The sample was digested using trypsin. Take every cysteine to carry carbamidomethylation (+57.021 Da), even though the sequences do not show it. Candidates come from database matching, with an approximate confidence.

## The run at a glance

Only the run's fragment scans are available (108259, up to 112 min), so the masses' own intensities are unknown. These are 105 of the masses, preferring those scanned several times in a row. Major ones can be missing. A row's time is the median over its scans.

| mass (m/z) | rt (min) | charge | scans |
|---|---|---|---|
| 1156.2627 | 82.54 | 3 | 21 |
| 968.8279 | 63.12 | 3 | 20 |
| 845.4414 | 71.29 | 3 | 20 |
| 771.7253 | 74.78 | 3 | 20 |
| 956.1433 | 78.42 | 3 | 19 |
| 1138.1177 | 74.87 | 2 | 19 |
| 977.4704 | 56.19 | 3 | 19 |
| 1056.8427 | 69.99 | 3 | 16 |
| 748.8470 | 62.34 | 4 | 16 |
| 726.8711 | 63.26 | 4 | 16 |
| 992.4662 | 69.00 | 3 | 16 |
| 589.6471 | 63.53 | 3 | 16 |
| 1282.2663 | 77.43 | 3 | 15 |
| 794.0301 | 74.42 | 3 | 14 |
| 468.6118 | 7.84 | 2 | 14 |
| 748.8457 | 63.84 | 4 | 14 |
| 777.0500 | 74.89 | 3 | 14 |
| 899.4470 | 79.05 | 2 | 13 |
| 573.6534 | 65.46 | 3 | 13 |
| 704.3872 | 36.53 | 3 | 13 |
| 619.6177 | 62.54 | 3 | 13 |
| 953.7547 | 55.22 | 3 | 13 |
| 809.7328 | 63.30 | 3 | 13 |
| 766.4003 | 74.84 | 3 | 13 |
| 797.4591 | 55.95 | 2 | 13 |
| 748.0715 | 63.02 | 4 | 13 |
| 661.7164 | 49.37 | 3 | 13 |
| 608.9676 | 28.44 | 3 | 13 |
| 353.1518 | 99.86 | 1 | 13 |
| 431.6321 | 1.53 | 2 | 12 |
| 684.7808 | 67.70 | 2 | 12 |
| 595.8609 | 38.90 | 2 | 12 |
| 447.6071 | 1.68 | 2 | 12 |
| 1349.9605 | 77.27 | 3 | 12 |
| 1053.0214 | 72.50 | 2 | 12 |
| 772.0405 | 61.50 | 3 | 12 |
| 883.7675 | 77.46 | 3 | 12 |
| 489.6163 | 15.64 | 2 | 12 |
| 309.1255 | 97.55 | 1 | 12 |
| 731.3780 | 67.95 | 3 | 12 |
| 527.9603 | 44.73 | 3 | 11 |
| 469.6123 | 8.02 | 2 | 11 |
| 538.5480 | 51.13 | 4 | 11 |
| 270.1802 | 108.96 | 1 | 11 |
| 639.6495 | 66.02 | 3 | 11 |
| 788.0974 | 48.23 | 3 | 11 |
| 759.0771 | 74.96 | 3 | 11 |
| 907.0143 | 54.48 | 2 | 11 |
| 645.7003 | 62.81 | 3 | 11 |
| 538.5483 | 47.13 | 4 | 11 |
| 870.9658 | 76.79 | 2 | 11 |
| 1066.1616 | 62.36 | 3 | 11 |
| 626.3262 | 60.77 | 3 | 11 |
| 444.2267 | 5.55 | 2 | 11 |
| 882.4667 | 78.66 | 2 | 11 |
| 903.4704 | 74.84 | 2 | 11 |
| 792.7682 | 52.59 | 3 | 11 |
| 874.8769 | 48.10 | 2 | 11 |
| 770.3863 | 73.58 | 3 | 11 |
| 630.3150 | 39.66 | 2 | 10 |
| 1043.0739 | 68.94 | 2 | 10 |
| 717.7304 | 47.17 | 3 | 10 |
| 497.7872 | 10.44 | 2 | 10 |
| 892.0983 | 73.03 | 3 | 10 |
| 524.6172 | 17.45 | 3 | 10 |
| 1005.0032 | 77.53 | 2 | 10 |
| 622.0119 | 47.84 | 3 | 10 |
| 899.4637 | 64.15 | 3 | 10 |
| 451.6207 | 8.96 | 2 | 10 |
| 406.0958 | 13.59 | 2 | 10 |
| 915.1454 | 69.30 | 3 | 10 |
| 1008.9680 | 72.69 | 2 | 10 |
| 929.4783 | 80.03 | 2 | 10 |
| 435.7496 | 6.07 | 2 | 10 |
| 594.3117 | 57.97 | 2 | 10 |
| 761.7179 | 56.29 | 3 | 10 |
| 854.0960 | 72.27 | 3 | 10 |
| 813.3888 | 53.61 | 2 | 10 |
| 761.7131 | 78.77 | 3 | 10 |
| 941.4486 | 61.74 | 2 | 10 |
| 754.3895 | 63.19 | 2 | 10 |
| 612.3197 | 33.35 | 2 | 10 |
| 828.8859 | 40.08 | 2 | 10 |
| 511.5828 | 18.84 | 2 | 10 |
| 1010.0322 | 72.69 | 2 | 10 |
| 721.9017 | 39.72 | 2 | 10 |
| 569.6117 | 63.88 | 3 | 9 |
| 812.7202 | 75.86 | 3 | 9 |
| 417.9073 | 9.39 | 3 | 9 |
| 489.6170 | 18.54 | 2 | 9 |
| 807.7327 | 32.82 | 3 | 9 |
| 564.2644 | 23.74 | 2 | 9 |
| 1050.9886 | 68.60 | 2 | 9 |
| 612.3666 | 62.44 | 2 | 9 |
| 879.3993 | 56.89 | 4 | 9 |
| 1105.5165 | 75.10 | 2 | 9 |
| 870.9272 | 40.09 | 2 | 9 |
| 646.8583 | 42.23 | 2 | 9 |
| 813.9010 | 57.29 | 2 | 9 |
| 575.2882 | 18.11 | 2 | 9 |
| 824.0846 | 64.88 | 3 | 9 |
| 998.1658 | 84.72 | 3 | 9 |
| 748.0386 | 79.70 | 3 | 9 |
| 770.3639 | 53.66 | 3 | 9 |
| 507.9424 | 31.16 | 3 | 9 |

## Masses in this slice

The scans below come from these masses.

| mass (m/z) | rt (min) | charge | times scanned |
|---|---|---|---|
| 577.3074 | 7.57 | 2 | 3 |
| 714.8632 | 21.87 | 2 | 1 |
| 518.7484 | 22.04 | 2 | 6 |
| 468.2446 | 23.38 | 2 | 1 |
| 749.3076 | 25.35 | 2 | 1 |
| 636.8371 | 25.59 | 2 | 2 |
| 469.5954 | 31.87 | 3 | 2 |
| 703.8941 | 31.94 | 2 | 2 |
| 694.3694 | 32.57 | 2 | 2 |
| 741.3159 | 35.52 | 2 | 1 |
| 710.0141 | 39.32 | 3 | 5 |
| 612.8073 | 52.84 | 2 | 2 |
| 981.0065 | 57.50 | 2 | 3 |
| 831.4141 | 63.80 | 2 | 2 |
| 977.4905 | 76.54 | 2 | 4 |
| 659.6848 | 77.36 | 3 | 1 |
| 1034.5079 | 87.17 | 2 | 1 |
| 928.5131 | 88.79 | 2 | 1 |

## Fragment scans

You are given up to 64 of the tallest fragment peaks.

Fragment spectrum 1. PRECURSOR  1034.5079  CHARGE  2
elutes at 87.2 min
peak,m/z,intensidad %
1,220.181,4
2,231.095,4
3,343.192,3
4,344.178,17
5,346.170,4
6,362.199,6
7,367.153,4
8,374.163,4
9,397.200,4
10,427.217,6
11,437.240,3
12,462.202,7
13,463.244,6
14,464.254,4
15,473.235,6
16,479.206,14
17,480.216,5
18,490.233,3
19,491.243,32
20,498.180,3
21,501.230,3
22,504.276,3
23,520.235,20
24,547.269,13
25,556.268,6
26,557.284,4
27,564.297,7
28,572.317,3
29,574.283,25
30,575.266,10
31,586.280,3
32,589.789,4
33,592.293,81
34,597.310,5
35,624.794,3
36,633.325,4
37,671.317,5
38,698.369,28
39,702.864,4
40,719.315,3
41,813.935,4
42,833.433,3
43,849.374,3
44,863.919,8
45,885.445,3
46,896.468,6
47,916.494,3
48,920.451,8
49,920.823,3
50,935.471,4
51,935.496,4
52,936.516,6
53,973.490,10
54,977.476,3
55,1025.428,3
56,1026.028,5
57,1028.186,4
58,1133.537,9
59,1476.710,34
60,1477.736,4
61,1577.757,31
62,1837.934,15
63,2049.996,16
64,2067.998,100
Call: TEIFTPFVCGAFTSLYSK
Estimated confidence: 90%
Peak annotations:
b2 231.095
b3 344.178
y3 397.200
b4-18 473.235
b4 491.243
a5 564.297
b5-18 574.283
b5 592.293
y5 597.310
y6 698.369
b8 935.496
y9 973.490
y10 1133.537
y13 1476.710
y14 1577.757
y16 1837.934
precursor 2067.998

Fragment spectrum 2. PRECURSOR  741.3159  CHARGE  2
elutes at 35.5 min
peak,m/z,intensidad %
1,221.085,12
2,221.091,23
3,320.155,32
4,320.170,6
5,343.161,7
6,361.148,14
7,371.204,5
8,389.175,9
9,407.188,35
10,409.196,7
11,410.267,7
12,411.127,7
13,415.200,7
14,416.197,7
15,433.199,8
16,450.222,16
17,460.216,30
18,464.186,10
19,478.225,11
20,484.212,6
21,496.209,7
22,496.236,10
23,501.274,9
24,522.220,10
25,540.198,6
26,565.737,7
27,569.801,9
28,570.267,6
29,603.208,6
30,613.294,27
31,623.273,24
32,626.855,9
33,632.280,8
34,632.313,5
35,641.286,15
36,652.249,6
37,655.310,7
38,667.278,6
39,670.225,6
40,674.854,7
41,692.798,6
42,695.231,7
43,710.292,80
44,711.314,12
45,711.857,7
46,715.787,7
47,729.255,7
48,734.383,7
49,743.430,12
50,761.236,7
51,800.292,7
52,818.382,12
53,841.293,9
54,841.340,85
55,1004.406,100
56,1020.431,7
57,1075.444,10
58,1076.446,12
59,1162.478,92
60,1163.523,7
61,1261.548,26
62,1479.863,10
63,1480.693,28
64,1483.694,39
Call: GYVSAYMSTDMEK
Estimated confidence: 99%
Peak annotations:
b2 221.091
b3 320.155
b4-18 389.175
b4 407.188
b5-18 460.216
b5 478.225
y4 522.220
a6 613.294
y5 623.273
b6 641.286
y6 710.292
y7 841.340
y8 1004.406
b10 1075.444
b10 isotope 1076.446
y10 1162.478
y11 1261.548
Probably co-isolated: NWYSDADMPASAR [z=2] - y5 501.274, y6 632.313, y8 818.382, y10 1020.431

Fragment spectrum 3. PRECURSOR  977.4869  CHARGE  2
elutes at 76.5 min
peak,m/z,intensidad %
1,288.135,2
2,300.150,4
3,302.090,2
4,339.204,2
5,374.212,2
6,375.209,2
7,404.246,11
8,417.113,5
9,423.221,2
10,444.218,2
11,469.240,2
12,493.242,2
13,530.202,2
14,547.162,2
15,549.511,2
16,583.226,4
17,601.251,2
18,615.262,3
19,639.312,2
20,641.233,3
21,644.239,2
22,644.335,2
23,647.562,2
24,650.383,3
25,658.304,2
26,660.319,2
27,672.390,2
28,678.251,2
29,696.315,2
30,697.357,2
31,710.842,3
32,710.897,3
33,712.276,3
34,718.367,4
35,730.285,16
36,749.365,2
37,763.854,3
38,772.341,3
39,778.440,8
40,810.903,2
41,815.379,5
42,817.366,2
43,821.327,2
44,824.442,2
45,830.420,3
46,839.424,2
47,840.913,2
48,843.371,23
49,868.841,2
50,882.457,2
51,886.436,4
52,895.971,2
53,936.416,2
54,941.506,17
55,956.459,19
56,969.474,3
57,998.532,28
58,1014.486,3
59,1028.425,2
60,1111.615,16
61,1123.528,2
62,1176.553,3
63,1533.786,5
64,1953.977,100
Call: ALDADDEIIGYQFVSLGK
Estimated confidence: 99%
Peak annotations:
b3 300.150
y4 404.246
b6-18 583.226
b6 601.251
y6 650.383
b7-18 712.276
b7 730.285
y7 778.440
a8 815.379
b8 843.371
y8 941.506
b9 956.459
y9 998.532
y10 1111.615
b11 1176.553
precursor 1953.977

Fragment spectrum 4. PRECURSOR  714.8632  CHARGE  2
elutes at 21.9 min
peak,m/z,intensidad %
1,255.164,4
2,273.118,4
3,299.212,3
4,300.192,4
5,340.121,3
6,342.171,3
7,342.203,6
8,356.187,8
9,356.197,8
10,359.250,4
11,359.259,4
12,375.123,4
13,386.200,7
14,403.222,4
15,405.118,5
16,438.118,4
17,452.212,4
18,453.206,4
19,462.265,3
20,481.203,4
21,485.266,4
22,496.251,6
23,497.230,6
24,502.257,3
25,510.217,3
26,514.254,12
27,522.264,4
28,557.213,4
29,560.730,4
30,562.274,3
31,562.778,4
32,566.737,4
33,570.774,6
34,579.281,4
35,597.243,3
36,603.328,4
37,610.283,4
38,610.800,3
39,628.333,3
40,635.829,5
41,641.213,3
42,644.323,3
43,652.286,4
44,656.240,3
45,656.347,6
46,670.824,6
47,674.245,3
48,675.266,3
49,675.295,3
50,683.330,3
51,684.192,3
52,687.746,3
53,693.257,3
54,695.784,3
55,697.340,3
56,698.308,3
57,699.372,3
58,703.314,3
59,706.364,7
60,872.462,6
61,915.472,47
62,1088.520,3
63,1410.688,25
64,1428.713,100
Call: GTLNQPSQDELVK
Estimated confidence: 75%
Peak annotations:
internal LNQ 356.187
y3 359.259
b4 386.200
b5-18 496.251
b5-17 497.230
b5 514.254
y9(2+) 522.264
internal PSQDE 557.213
y10-17(2+) 570.774
y10(2+) 579.281
y5 603.328
y11(2+) 635.829
precursor-17(2+) 706.364
y8 915.472
precursor 1428.713

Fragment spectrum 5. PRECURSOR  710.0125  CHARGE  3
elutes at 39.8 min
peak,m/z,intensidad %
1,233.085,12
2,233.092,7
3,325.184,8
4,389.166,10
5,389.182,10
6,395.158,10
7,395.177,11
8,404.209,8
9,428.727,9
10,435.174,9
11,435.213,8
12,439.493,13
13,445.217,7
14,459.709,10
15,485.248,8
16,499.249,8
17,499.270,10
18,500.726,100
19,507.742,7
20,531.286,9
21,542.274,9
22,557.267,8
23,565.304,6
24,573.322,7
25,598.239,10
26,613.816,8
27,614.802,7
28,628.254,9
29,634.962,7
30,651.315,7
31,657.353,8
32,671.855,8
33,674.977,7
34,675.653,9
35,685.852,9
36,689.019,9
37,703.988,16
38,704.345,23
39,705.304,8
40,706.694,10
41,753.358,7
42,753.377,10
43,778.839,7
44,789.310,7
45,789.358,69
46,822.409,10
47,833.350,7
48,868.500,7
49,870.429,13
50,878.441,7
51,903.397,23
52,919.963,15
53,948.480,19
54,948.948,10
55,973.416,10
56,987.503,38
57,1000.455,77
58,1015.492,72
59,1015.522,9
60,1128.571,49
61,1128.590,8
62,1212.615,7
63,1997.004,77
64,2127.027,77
Call: MTGVVQHYVIPNPEEGTEK
Estimated confidence: 99%
Peak annotations:
b2 233.092
internal IPN 325.184
b4 389.182
y7(2+) 395.177
b9-18(2+) 499.249
y9(2+) 500.726
y10(2+) 557.267
precursor-17(3+) 704.345
b7 753.377
y7 789.358
y15(2+) 870.429
y8 903.397
y16(2+) 919.963
y17(2+) 948.480
a9 987.503
y9 1000.455
b9 1015.492
b10 1128.590
y11 1212.615
y18 1997.004

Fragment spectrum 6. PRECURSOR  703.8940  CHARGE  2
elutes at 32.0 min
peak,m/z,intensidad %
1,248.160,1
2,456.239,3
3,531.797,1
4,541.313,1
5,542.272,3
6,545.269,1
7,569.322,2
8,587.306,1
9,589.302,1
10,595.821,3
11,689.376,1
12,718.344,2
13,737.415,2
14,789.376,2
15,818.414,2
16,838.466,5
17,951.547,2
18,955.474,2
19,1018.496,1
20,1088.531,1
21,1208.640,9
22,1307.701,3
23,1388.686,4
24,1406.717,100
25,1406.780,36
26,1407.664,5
Call: VVEQLTELYGKK
Estimated confidence: 90%
Peak annotations:
b4 456.239
y9-17(2+) 531.797
b5 569.322
y10-18(2+) 595.821
y6 737.415
y7 838.466
y8 951.547
y10 1208.640
y11 1307.701
precursor 1406.780

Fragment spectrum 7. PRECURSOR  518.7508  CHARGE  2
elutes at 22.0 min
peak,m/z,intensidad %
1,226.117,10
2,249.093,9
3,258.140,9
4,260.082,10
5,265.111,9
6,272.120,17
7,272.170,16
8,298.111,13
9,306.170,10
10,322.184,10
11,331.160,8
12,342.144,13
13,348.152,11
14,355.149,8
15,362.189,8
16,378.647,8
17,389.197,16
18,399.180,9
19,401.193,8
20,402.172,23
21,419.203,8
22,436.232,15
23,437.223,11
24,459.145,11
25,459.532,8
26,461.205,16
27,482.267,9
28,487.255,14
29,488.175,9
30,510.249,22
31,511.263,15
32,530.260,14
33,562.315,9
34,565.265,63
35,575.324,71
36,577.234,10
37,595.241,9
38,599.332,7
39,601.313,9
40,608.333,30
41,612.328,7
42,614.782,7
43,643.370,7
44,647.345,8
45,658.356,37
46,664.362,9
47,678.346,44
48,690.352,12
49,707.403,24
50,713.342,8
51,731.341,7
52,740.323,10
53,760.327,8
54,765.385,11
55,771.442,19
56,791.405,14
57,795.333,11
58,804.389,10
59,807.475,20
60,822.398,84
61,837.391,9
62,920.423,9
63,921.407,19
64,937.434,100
Call: VDGSLENFR
Estimated confidence: 99%
Peak annotations:
internal GSL 258.140
b3 272.120
y2 322.184
y5-17(2+) 331.160
y3-17 419.203
y3 436.232
precursor-17(2+) 510.249
y4 565.265
y5 678.346
y6 765.385
y7-18 804.389
y7 822.398
y8 937.434

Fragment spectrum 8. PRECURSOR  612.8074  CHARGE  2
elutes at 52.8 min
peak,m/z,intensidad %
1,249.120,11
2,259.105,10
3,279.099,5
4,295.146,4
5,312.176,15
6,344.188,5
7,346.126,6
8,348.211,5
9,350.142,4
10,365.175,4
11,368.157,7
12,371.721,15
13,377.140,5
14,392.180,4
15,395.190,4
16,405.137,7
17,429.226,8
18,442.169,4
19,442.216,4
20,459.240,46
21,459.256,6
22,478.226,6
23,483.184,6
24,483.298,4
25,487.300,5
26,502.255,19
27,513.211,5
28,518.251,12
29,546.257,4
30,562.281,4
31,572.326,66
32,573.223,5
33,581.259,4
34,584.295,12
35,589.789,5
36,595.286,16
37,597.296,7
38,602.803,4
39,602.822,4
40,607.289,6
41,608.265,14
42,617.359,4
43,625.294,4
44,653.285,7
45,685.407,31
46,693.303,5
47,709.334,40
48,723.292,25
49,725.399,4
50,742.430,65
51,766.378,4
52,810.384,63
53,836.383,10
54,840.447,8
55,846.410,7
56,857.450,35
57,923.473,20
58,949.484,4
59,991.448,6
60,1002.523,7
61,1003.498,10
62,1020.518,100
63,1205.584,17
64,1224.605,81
Call: GFYDGLIFHR
Estimated confidence: 99%
Peak annotations:
y2-17 295.146
y2 312.176
b3-18 350.142
b3 368.157
y6(2+) 371.721
y7(2+) 429.226
y3-17 442.216
y3 459.240
b4 483.184
y8-17(2+) 502.255
y4 572.326
y9(2+) 584.295
a6 625.294
b6 653.285
y5 685.407
y6-17 725.399
y6 742.430
b7 766.378
y7 857.450
y8-17 1003.498
y8 1020.518
precursor 1224.605

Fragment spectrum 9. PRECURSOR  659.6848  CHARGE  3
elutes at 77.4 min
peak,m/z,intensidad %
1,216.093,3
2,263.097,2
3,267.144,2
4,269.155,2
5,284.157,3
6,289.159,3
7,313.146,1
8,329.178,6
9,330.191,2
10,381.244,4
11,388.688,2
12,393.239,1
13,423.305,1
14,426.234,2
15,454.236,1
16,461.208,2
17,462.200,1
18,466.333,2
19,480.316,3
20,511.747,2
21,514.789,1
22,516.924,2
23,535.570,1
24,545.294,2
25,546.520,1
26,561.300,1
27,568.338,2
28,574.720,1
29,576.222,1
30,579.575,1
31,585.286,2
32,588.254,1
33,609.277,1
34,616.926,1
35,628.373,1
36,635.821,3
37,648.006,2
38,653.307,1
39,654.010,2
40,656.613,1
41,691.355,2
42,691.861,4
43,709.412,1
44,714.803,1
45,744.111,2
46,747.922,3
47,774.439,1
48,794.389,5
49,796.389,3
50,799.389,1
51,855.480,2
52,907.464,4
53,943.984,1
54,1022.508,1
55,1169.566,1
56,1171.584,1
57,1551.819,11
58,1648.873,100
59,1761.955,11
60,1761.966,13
Call: TNIPGLLVFDLPVHGDNR
Estimated confidence: 99%
Peak annotations:
b2 216.093
y2 289.159
b3 329.178
y7-18(2+) 388.688
b4 426.234
y8(2+) 454.236
y4 461.208
internal PGLLV 480.316
y9(2+) 511.747
y10(2+) 585.286
precursor-17(3+) 654.010
y12(2+) 691.355
b7 709.412
y13(2+) 747.922
y7 794.389
y8 907.464
y9 1022.508
y10 1169.566
y14 1551.819
y15 1648.873
y16 1761.966

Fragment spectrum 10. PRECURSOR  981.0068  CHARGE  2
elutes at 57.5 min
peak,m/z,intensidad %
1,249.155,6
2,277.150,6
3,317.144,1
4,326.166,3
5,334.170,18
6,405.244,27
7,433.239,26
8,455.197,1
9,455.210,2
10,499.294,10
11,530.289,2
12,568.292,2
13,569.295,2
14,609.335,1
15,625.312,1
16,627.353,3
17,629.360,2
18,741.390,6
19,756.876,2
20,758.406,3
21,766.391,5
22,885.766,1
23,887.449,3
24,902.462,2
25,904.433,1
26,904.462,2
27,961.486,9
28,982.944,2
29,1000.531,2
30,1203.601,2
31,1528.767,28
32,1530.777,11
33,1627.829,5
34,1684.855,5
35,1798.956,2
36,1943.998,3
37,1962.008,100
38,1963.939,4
Call: YIGVPVEEIGYNQPAGVR
Estimated confidence: 99%
Peak annotations:
a2 249.155
b2 277.150
internal PVE 326.166
b3 334.170
a4 405.244
b4 433.239
internal PVEE 455.210
y5 499.294
b5 530.289
internal PVEEI 568.292
internal PVEEIG 625.312
y6 627.353
b6 629.360
y7 741.390
b7 758.406
b8 887.449
y8 904.462
y9 961.486
b9 1000.531
y11 1203.601
y14 1528.767
y15 1627.829
y16 1684.855

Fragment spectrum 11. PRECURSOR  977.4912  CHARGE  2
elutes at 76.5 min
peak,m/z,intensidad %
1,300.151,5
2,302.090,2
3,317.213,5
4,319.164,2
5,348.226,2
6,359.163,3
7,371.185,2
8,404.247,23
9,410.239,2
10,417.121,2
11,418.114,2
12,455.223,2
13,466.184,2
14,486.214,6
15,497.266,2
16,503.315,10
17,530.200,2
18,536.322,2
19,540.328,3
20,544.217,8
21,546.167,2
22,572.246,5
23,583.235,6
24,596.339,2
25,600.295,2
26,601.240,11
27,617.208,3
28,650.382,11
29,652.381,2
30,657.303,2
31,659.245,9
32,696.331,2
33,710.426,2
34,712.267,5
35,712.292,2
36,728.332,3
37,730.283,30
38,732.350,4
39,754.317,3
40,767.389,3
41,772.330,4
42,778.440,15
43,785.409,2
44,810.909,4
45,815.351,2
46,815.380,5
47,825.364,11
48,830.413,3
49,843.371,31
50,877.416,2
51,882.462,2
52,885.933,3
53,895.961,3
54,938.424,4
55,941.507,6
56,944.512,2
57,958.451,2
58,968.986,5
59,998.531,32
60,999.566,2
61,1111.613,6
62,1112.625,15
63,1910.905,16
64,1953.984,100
The same precursor as scan 3 and at about the same time. Recurring here: that scan's b7, b8, y4, y6, y7, y8, y9 and y10.
Call: ALDADDEIIGYQFVSLGK
Estimated confidence: 99%
Peak annotations:
b3 300.151
y3 317.213
b4 371.185
y4 404.247
internal DADD 417.121
b5 486.214
y5 503.315
b6-18 583.235
b6 601.240
y6 650.382
b7-18 712.267
b7 730.283
y7 778.440
b8-18 825.364
b8 843.371
b9-18 938.424
y8 941.507
precursor-17(2+) 968.986
y9 998.531
y10 1111.613

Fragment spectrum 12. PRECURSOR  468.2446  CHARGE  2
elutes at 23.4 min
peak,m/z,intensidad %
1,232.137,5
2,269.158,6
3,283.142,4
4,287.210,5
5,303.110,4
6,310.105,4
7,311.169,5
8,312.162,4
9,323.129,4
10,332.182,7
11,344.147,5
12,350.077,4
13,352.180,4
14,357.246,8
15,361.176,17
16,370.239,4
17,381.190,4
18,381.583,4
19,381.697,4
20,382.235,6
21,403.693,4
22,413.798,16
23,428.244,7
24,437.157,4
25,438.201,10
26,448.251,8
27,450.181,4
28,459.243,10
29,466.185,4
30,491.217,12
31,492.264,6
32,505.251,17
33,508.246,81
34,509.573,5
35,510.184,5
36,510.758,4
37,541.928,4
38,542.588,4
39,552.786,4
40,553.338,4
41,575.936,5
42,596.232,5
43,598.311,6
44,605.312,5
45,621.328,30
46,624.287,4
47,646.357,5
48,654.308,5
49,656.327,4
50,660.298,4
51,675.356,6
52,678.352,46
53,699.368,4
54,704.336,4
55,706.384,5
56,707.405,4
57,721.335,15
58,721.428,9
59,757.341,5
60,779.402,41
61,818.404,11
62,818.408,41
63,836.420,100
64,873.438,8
Call: VGTGIFGER
Estimated confidence: 95%
Peak annotations:
y5(2+) 311.169
y3-17 344.147
y3 361.176
b5 428.244
precursor-18(2+) 459.243
y4-17 491.217
y4 508.246
y5 621.328
y6 678.352
y7 779.402
y8-18 818.408
y8 836.420

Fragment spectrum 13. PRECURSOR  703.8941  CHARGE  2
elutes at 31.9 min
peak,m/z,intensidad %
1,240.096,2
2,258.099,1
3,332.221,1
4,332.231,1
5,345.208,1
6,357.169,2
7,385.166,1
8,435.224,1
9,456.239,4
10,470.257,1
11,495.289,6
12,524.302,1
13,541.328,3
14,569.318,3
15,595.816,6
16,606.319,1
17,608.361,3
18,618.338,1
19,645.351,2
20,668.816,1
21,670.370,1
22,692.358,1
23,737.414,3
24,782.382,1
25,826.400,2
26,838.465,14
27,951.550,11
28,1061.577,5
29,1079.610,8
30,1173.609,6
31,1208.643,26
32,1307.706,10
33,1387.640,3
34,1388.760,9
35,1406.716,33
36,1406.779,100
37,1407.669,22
Same precursor as scan 6 and at about the same time. Recurring here: scan 6's b4, b5, y6, y7, y8, y10 and y11.
Call: VVEQLTELYGKK
Estimated confidence: 99%
Peak annotations:
y3 332.231
b4 456.239
internal VEQL 470.257
y4 495.289
a5 541.328
b5 569.318
y10-18(2+) 595.816
y5 608.361
y11-18(2+) 645.351
b6 670.370
y6 737.414
b7-17 782.382
y7 838.465
y8 951.550
y9-18 1061.577
y9 1079.610
y10 1208.643
y11 1307.706
precursor 1406.779

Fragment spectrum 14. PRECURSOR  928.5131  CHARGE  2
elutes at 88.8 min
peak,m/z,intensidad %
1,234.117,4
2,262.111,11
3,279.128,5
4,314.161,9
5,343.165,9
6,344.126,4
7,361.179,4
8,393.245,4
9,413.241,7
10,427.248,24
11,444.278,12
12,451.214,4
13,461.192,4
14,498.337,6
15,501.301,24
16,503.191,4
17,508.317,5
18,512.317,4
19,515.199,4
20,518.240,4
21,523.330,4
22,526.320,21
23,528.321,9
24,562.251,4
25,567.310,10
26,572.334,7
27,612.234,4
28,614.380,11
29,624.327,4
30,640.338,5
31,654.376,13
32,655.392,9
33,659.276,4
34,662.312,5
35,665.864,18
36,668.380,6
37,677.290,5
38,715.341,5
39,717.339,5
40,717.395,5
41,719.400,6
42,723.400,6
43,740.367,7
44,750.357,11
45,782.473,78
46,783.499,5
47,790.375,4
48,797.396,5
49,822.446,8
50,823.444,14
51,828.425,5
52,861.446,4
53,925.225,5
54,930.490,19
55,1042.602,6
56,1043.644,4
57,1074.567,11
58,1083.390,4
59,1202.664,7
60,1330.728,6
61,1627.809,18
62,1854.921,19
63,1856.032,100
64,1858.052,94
Call: IVVDVQCIFPALGPLSK
Estimated confidence: 99%
Peak annotations:
b4 427.248
y4 444.278
y5 501.301
internal DVQC 503.191
b5-18 508.317
internal CIFP 518.240
b5 526.320
y6 614.380
b6 654.376
y12(2+) 665.864
y8 782.473
b7-17 797.396
y15(2+) 822.446
b9 1074.567
y11 1202.664
y12 1330.728
precursor 1856.032

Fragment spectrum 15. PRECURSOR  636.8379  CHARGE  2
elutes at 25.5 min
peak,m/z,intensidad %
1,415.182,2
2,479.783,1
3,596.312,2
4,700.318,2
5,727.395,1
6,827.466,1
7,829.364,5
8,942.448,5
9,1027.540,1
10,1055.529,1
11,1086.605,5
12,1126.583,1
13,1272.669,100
Call: ADEIRDELLAK
Estimated confidence: 99%
Peak annotations:
b7(2+) 415.182
b6 700.318
y7-17 827.466
b7 829.364
b8 942.448
a9 1027.540
b9 1055.529
y9 1086.605
b10 1126.583
precursor 1272.669

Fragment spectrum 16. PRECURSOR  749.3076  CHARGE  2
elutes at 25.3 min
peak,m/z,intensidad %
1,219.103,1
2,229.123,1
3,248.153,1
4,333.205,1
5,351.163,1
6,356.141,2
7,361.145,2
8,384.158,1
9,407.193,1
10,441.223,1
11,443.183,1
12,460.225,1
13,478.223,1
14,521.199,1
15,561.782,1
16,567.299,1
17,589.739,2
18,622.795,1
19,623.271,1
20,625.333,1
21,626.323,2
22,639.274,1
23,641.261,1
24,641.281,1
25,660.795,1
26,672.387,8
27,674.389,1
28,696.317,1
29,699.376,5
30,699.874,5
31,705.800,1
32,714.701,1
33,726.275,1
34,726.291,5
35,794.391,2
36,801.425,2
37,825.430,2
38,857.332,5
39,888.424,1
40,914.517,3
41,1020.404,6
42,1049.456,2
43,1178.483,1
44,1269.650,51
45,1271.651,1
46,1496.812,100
Against scan 2, the neutral mass is about 15.98 Da heavier. Recurring here: that scan's b4, b5 and b6. Moved by the same mass: that scan's y6 to 726.291, y7 to 857.332, y8 to 1020.404, y10 to 1178.483.
Call: GYVSAYMSTDM(ox)EK
Estimated confidence: 65%
Also possible: GYVSAYM(ox)STDMEK (25%)
Positional isomers that this scan does not fully resolve.
Peak annotations (top candidate):
b4 407.193
b5-18 460.225
b5 478.223
y4-17 521.199
y10(2+) 589.739
b6-18 623.271
y5 639.274
b6 641.281
y6 726.291
y7 857.332
y8 1020.404
y10 1178.483

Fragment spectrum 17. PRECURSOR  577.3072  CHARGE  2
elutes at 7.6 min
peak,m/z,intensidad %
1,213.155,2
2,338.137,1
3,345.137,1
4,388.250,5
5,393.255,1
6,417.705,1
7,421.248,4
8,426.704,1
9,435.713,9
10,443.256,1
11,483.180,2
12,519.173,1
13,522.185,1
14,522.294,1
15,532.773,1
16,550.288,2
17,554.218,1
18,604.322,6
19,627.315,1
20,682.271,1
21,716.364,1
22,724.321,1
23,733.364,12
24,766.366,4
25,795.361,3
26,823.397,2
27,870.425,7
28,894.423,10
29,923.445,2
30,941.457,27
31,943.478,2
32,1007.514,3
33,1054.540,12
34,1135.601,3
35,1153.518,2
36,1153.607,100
Call: VLAHETDGALK
Estimated confidence: 99%
Peak annotations:
b2 213.155
internal TDGA 345.137
y4 388.250
a4 393.255
b4 421.248
y8-18(2+) 426.704
y8(2+) 435.713
internal HETD 483.180
a5 522.294
b5 550.288
y6 604.322
y7 733.364
b7 766.366
b8 823.397
y8 870.425
b9 894.423
y9-18 923.445
y9 941.457
b10 1007.514
y10 1054.540
precursor 1153.607

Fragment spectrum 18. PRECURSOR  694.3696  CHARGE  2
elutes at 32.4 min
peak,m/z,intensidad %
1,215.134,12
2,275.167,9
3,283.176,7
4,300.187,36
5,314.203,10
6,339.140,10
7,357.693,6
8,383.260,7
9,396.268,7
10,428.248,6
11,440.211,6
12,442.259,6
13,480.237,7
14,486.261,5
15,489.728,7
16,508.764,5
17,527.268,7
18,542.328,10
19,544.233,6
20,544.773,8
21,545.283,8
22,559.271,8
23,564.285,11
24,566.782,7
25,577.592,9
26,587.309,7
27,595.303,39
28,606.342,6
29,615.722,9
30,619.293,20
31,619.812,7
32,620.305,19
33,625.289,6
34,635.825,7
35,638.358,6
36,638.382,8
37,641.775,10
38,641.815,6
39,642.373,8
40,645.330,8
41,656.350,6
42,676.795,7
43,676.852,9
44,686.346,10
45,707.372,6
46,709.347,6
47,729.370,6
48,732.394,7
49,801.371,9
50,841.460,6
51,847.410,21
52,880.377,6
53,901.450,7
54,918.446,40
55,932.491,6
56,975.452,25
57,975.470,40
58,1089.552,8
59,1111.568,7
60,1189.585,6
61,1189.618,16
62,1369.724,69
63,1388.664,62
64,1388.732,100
Call: VVTLGADLTQDQK
Estimated confidence: 99%
Peak annotations:
y2 275.167
b3 300.187
internal VTL 314.203
y6-18(2+) 357.693
y10(2+) 544.773
y11(2+) 595.303
y5 619.293
y12-18(2+) 635.825
b7-18 638.358
b7 656.350
y6 732.394
y7 847.410
y8 918.446
y9 975.470
y11 1189.618

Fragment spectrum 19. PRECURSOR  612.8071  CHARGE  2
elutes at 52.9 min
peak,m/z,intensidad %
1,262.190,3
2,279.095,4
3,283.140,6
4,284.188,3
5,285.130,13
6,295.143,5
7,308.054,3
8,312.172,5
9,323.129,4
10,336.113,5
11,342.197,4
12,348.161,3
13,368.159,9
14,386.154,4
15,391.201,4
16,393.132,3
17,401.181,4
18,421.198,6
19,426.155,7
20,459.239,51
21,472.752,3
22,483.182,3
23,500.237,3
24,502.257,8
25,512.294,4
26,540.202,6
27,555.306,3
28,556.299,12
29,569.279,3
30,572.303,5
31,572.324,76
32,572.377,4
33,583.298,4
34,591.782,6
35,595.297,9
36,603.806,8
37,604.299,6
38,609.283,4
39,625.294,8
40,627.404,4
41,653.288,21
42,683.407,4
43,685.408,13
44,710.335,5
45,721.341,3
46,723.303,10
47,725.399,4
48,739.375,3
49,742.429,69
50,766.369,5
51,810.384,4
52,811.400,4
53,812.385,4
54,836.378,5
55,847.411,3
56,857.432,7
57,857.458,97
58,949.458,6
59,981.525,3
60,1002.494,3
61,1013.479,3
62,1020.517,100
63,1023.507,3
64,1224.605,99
Same precursor as scan 8 and at about the same time. Shared peaks include that scan's b7, y2, y3, y4, y5, y6, y7 and y8.
Call: GFYDGLIFHR
Estimated confidence: 99%
Peak annotations:
internal YD 279.095
internal FH 285.130
y2 312.172
b3 368.159
y3 459.239
b4 483.182
b5 540.202
y4 572.324
precursor-18(2+) 603.806
precursor-17(2+) 604.299
a6 625.294
b6 653.288
y5 685.408
y6-17 725.399
y6 742.429
b7 766.369
y7 857.458
y8-18 1002.494
y8 1020.517
precursor 1224.605

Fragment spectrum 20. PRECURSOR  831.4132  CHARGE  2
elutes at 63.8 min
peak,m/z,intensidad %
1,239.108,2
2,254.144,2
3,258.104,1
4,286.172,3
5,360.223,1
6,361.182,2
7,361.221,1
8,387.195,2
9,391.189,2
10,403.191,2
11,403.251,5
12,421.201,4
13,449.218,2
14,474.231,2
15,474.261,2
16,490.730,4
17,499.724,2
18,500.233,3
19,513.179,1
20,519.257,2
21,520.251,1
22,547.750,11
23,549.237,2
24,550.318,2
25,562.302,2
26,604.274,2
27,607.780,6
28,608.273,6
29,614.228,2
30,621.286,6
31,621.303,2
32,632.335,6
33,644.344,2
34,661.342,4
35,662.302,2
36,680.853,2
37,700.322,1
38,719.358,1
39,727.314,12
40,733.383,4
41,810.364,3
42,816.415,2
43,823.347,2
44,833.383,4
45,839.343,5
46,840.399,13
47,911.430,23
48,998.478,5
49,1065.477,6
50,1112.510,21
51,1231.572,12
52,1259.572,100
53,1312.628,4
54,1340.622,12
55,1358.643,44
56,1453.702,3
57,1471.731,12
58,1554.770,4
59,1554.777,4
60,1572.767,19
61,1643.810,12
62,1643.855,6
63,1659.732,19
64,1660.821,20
Call: HTCGGTLIASNFVLTA
Estimated confidence: 99%
Peak annotations:
b2 239.108
y3-18 286.172
internal FVL 360.223
internal NFV 361.182
y4 403.251
b10-18(2+) 490.730
b5 513.179
b11-18(2+) 547.750
y5 550.318
b6 614.228
b12-18(2+) 621.286
b7 727.314
y7-18 733.383
b8 840.399
b9 911.430
b10 998.478
b11 1112.510
a12 1231.572
b12 1259.572
b13-18 1340.622
b13 1358.643
b14-18 1453.702
b14 1471.731
b15-18 1554.770
b15 1572.767

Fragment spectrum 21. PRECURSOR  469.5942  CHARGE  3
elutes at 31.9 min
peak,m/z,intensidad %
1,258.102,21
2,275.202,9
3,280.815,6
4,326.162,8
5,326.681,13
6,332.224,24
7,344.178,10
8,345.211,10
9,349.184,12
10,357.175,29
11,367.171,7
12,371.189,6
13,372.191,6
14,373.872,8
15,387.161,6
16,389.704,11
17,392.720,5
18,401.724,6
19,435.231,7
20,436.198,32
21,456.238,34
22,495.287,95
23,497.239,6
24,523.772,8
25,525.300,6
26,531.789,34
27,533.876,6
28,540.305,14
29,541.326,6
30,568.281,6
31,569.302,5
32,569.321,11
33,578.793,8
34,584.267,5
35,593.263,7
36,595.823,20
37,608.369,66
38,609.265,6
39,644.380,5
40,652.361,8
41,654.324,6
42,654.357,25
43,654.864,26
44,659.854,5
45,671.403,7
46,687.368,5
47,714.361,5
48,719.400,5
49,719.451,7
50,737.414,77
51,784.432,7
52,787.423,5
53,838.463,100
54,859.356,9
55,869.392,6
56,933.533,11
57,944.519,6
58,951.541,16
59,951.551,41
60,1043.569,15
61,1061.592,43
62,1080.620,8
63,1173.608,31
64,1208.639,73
Same neutral mass as scan 6, at another charge and at about the same time. Recurring here: that scan's b4, b5, y6, y7, y8 and y10.
Call: VVEQLTELYGKK
Estimated confidence: 99%
Peak annotations:
y2 275.202
y3 332.224
internal LTE 344.178
internal YGK 349.184
internal VEQ 357.175
internal EQL 371.189
b4 456.238
y4 495.287
y9-17(2+) 531.789
y9(2+) 540.305
a5 541.326
b5 569.321
y10-18(2+) 595.823
y5 608.369
b6-18 652.361
y11(2+) 654.357
y11(2+) isotope 654.864
y6-18 719.400
y6 737.414
y7 838.463
y8-18 933.533
y8 951.551
y9-18 1061.592
y10 1208.639

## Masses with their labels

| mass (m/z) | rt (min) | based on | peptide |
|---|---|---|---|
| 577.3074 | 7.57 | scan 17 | VLAHETDGALK |
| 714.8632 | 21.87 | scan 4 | GTLNQPSQDELVK (uncertain) |
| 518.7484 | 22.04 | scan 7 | VDGSLENFR |
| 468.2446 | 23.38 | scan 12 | VGTGIFGER |
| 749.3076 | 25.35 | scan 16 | GYVSAYMSTDM(ox)EK (site uncertain) |
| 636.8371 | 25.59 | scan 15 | ADEIRDELLAK |
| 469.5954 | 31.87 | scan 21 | VVEQLTELYGKK |
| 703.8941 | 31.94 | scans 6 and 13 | VVEQLTELYGKK |
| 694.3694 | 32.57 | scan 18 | VVTLGADLTQDQK |
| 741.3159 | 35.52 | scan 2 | GYVSAYMSTDMEK |
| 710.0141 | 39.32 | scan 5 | MTGVVQHYVIPNPEEGTEK |
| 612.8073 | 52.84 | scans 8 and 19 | GFYDGLIFHR |
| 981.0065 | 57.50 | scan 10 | YIGVPVEEIGYNQPAGVR |
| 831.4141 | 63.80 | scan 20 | HTCGGTLIASNFVLTA |
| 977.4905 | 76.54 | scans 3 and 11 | ALDADDEIIGYQFVSLGK |
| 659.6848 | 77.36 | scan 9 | TNIPGLLVFDLPVHGDNR |
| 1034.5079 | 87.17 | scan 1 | TEIFTPFVCGAFTSLYSK |
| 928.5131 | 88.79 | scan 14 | IVVDVQCIFPALGPLSK |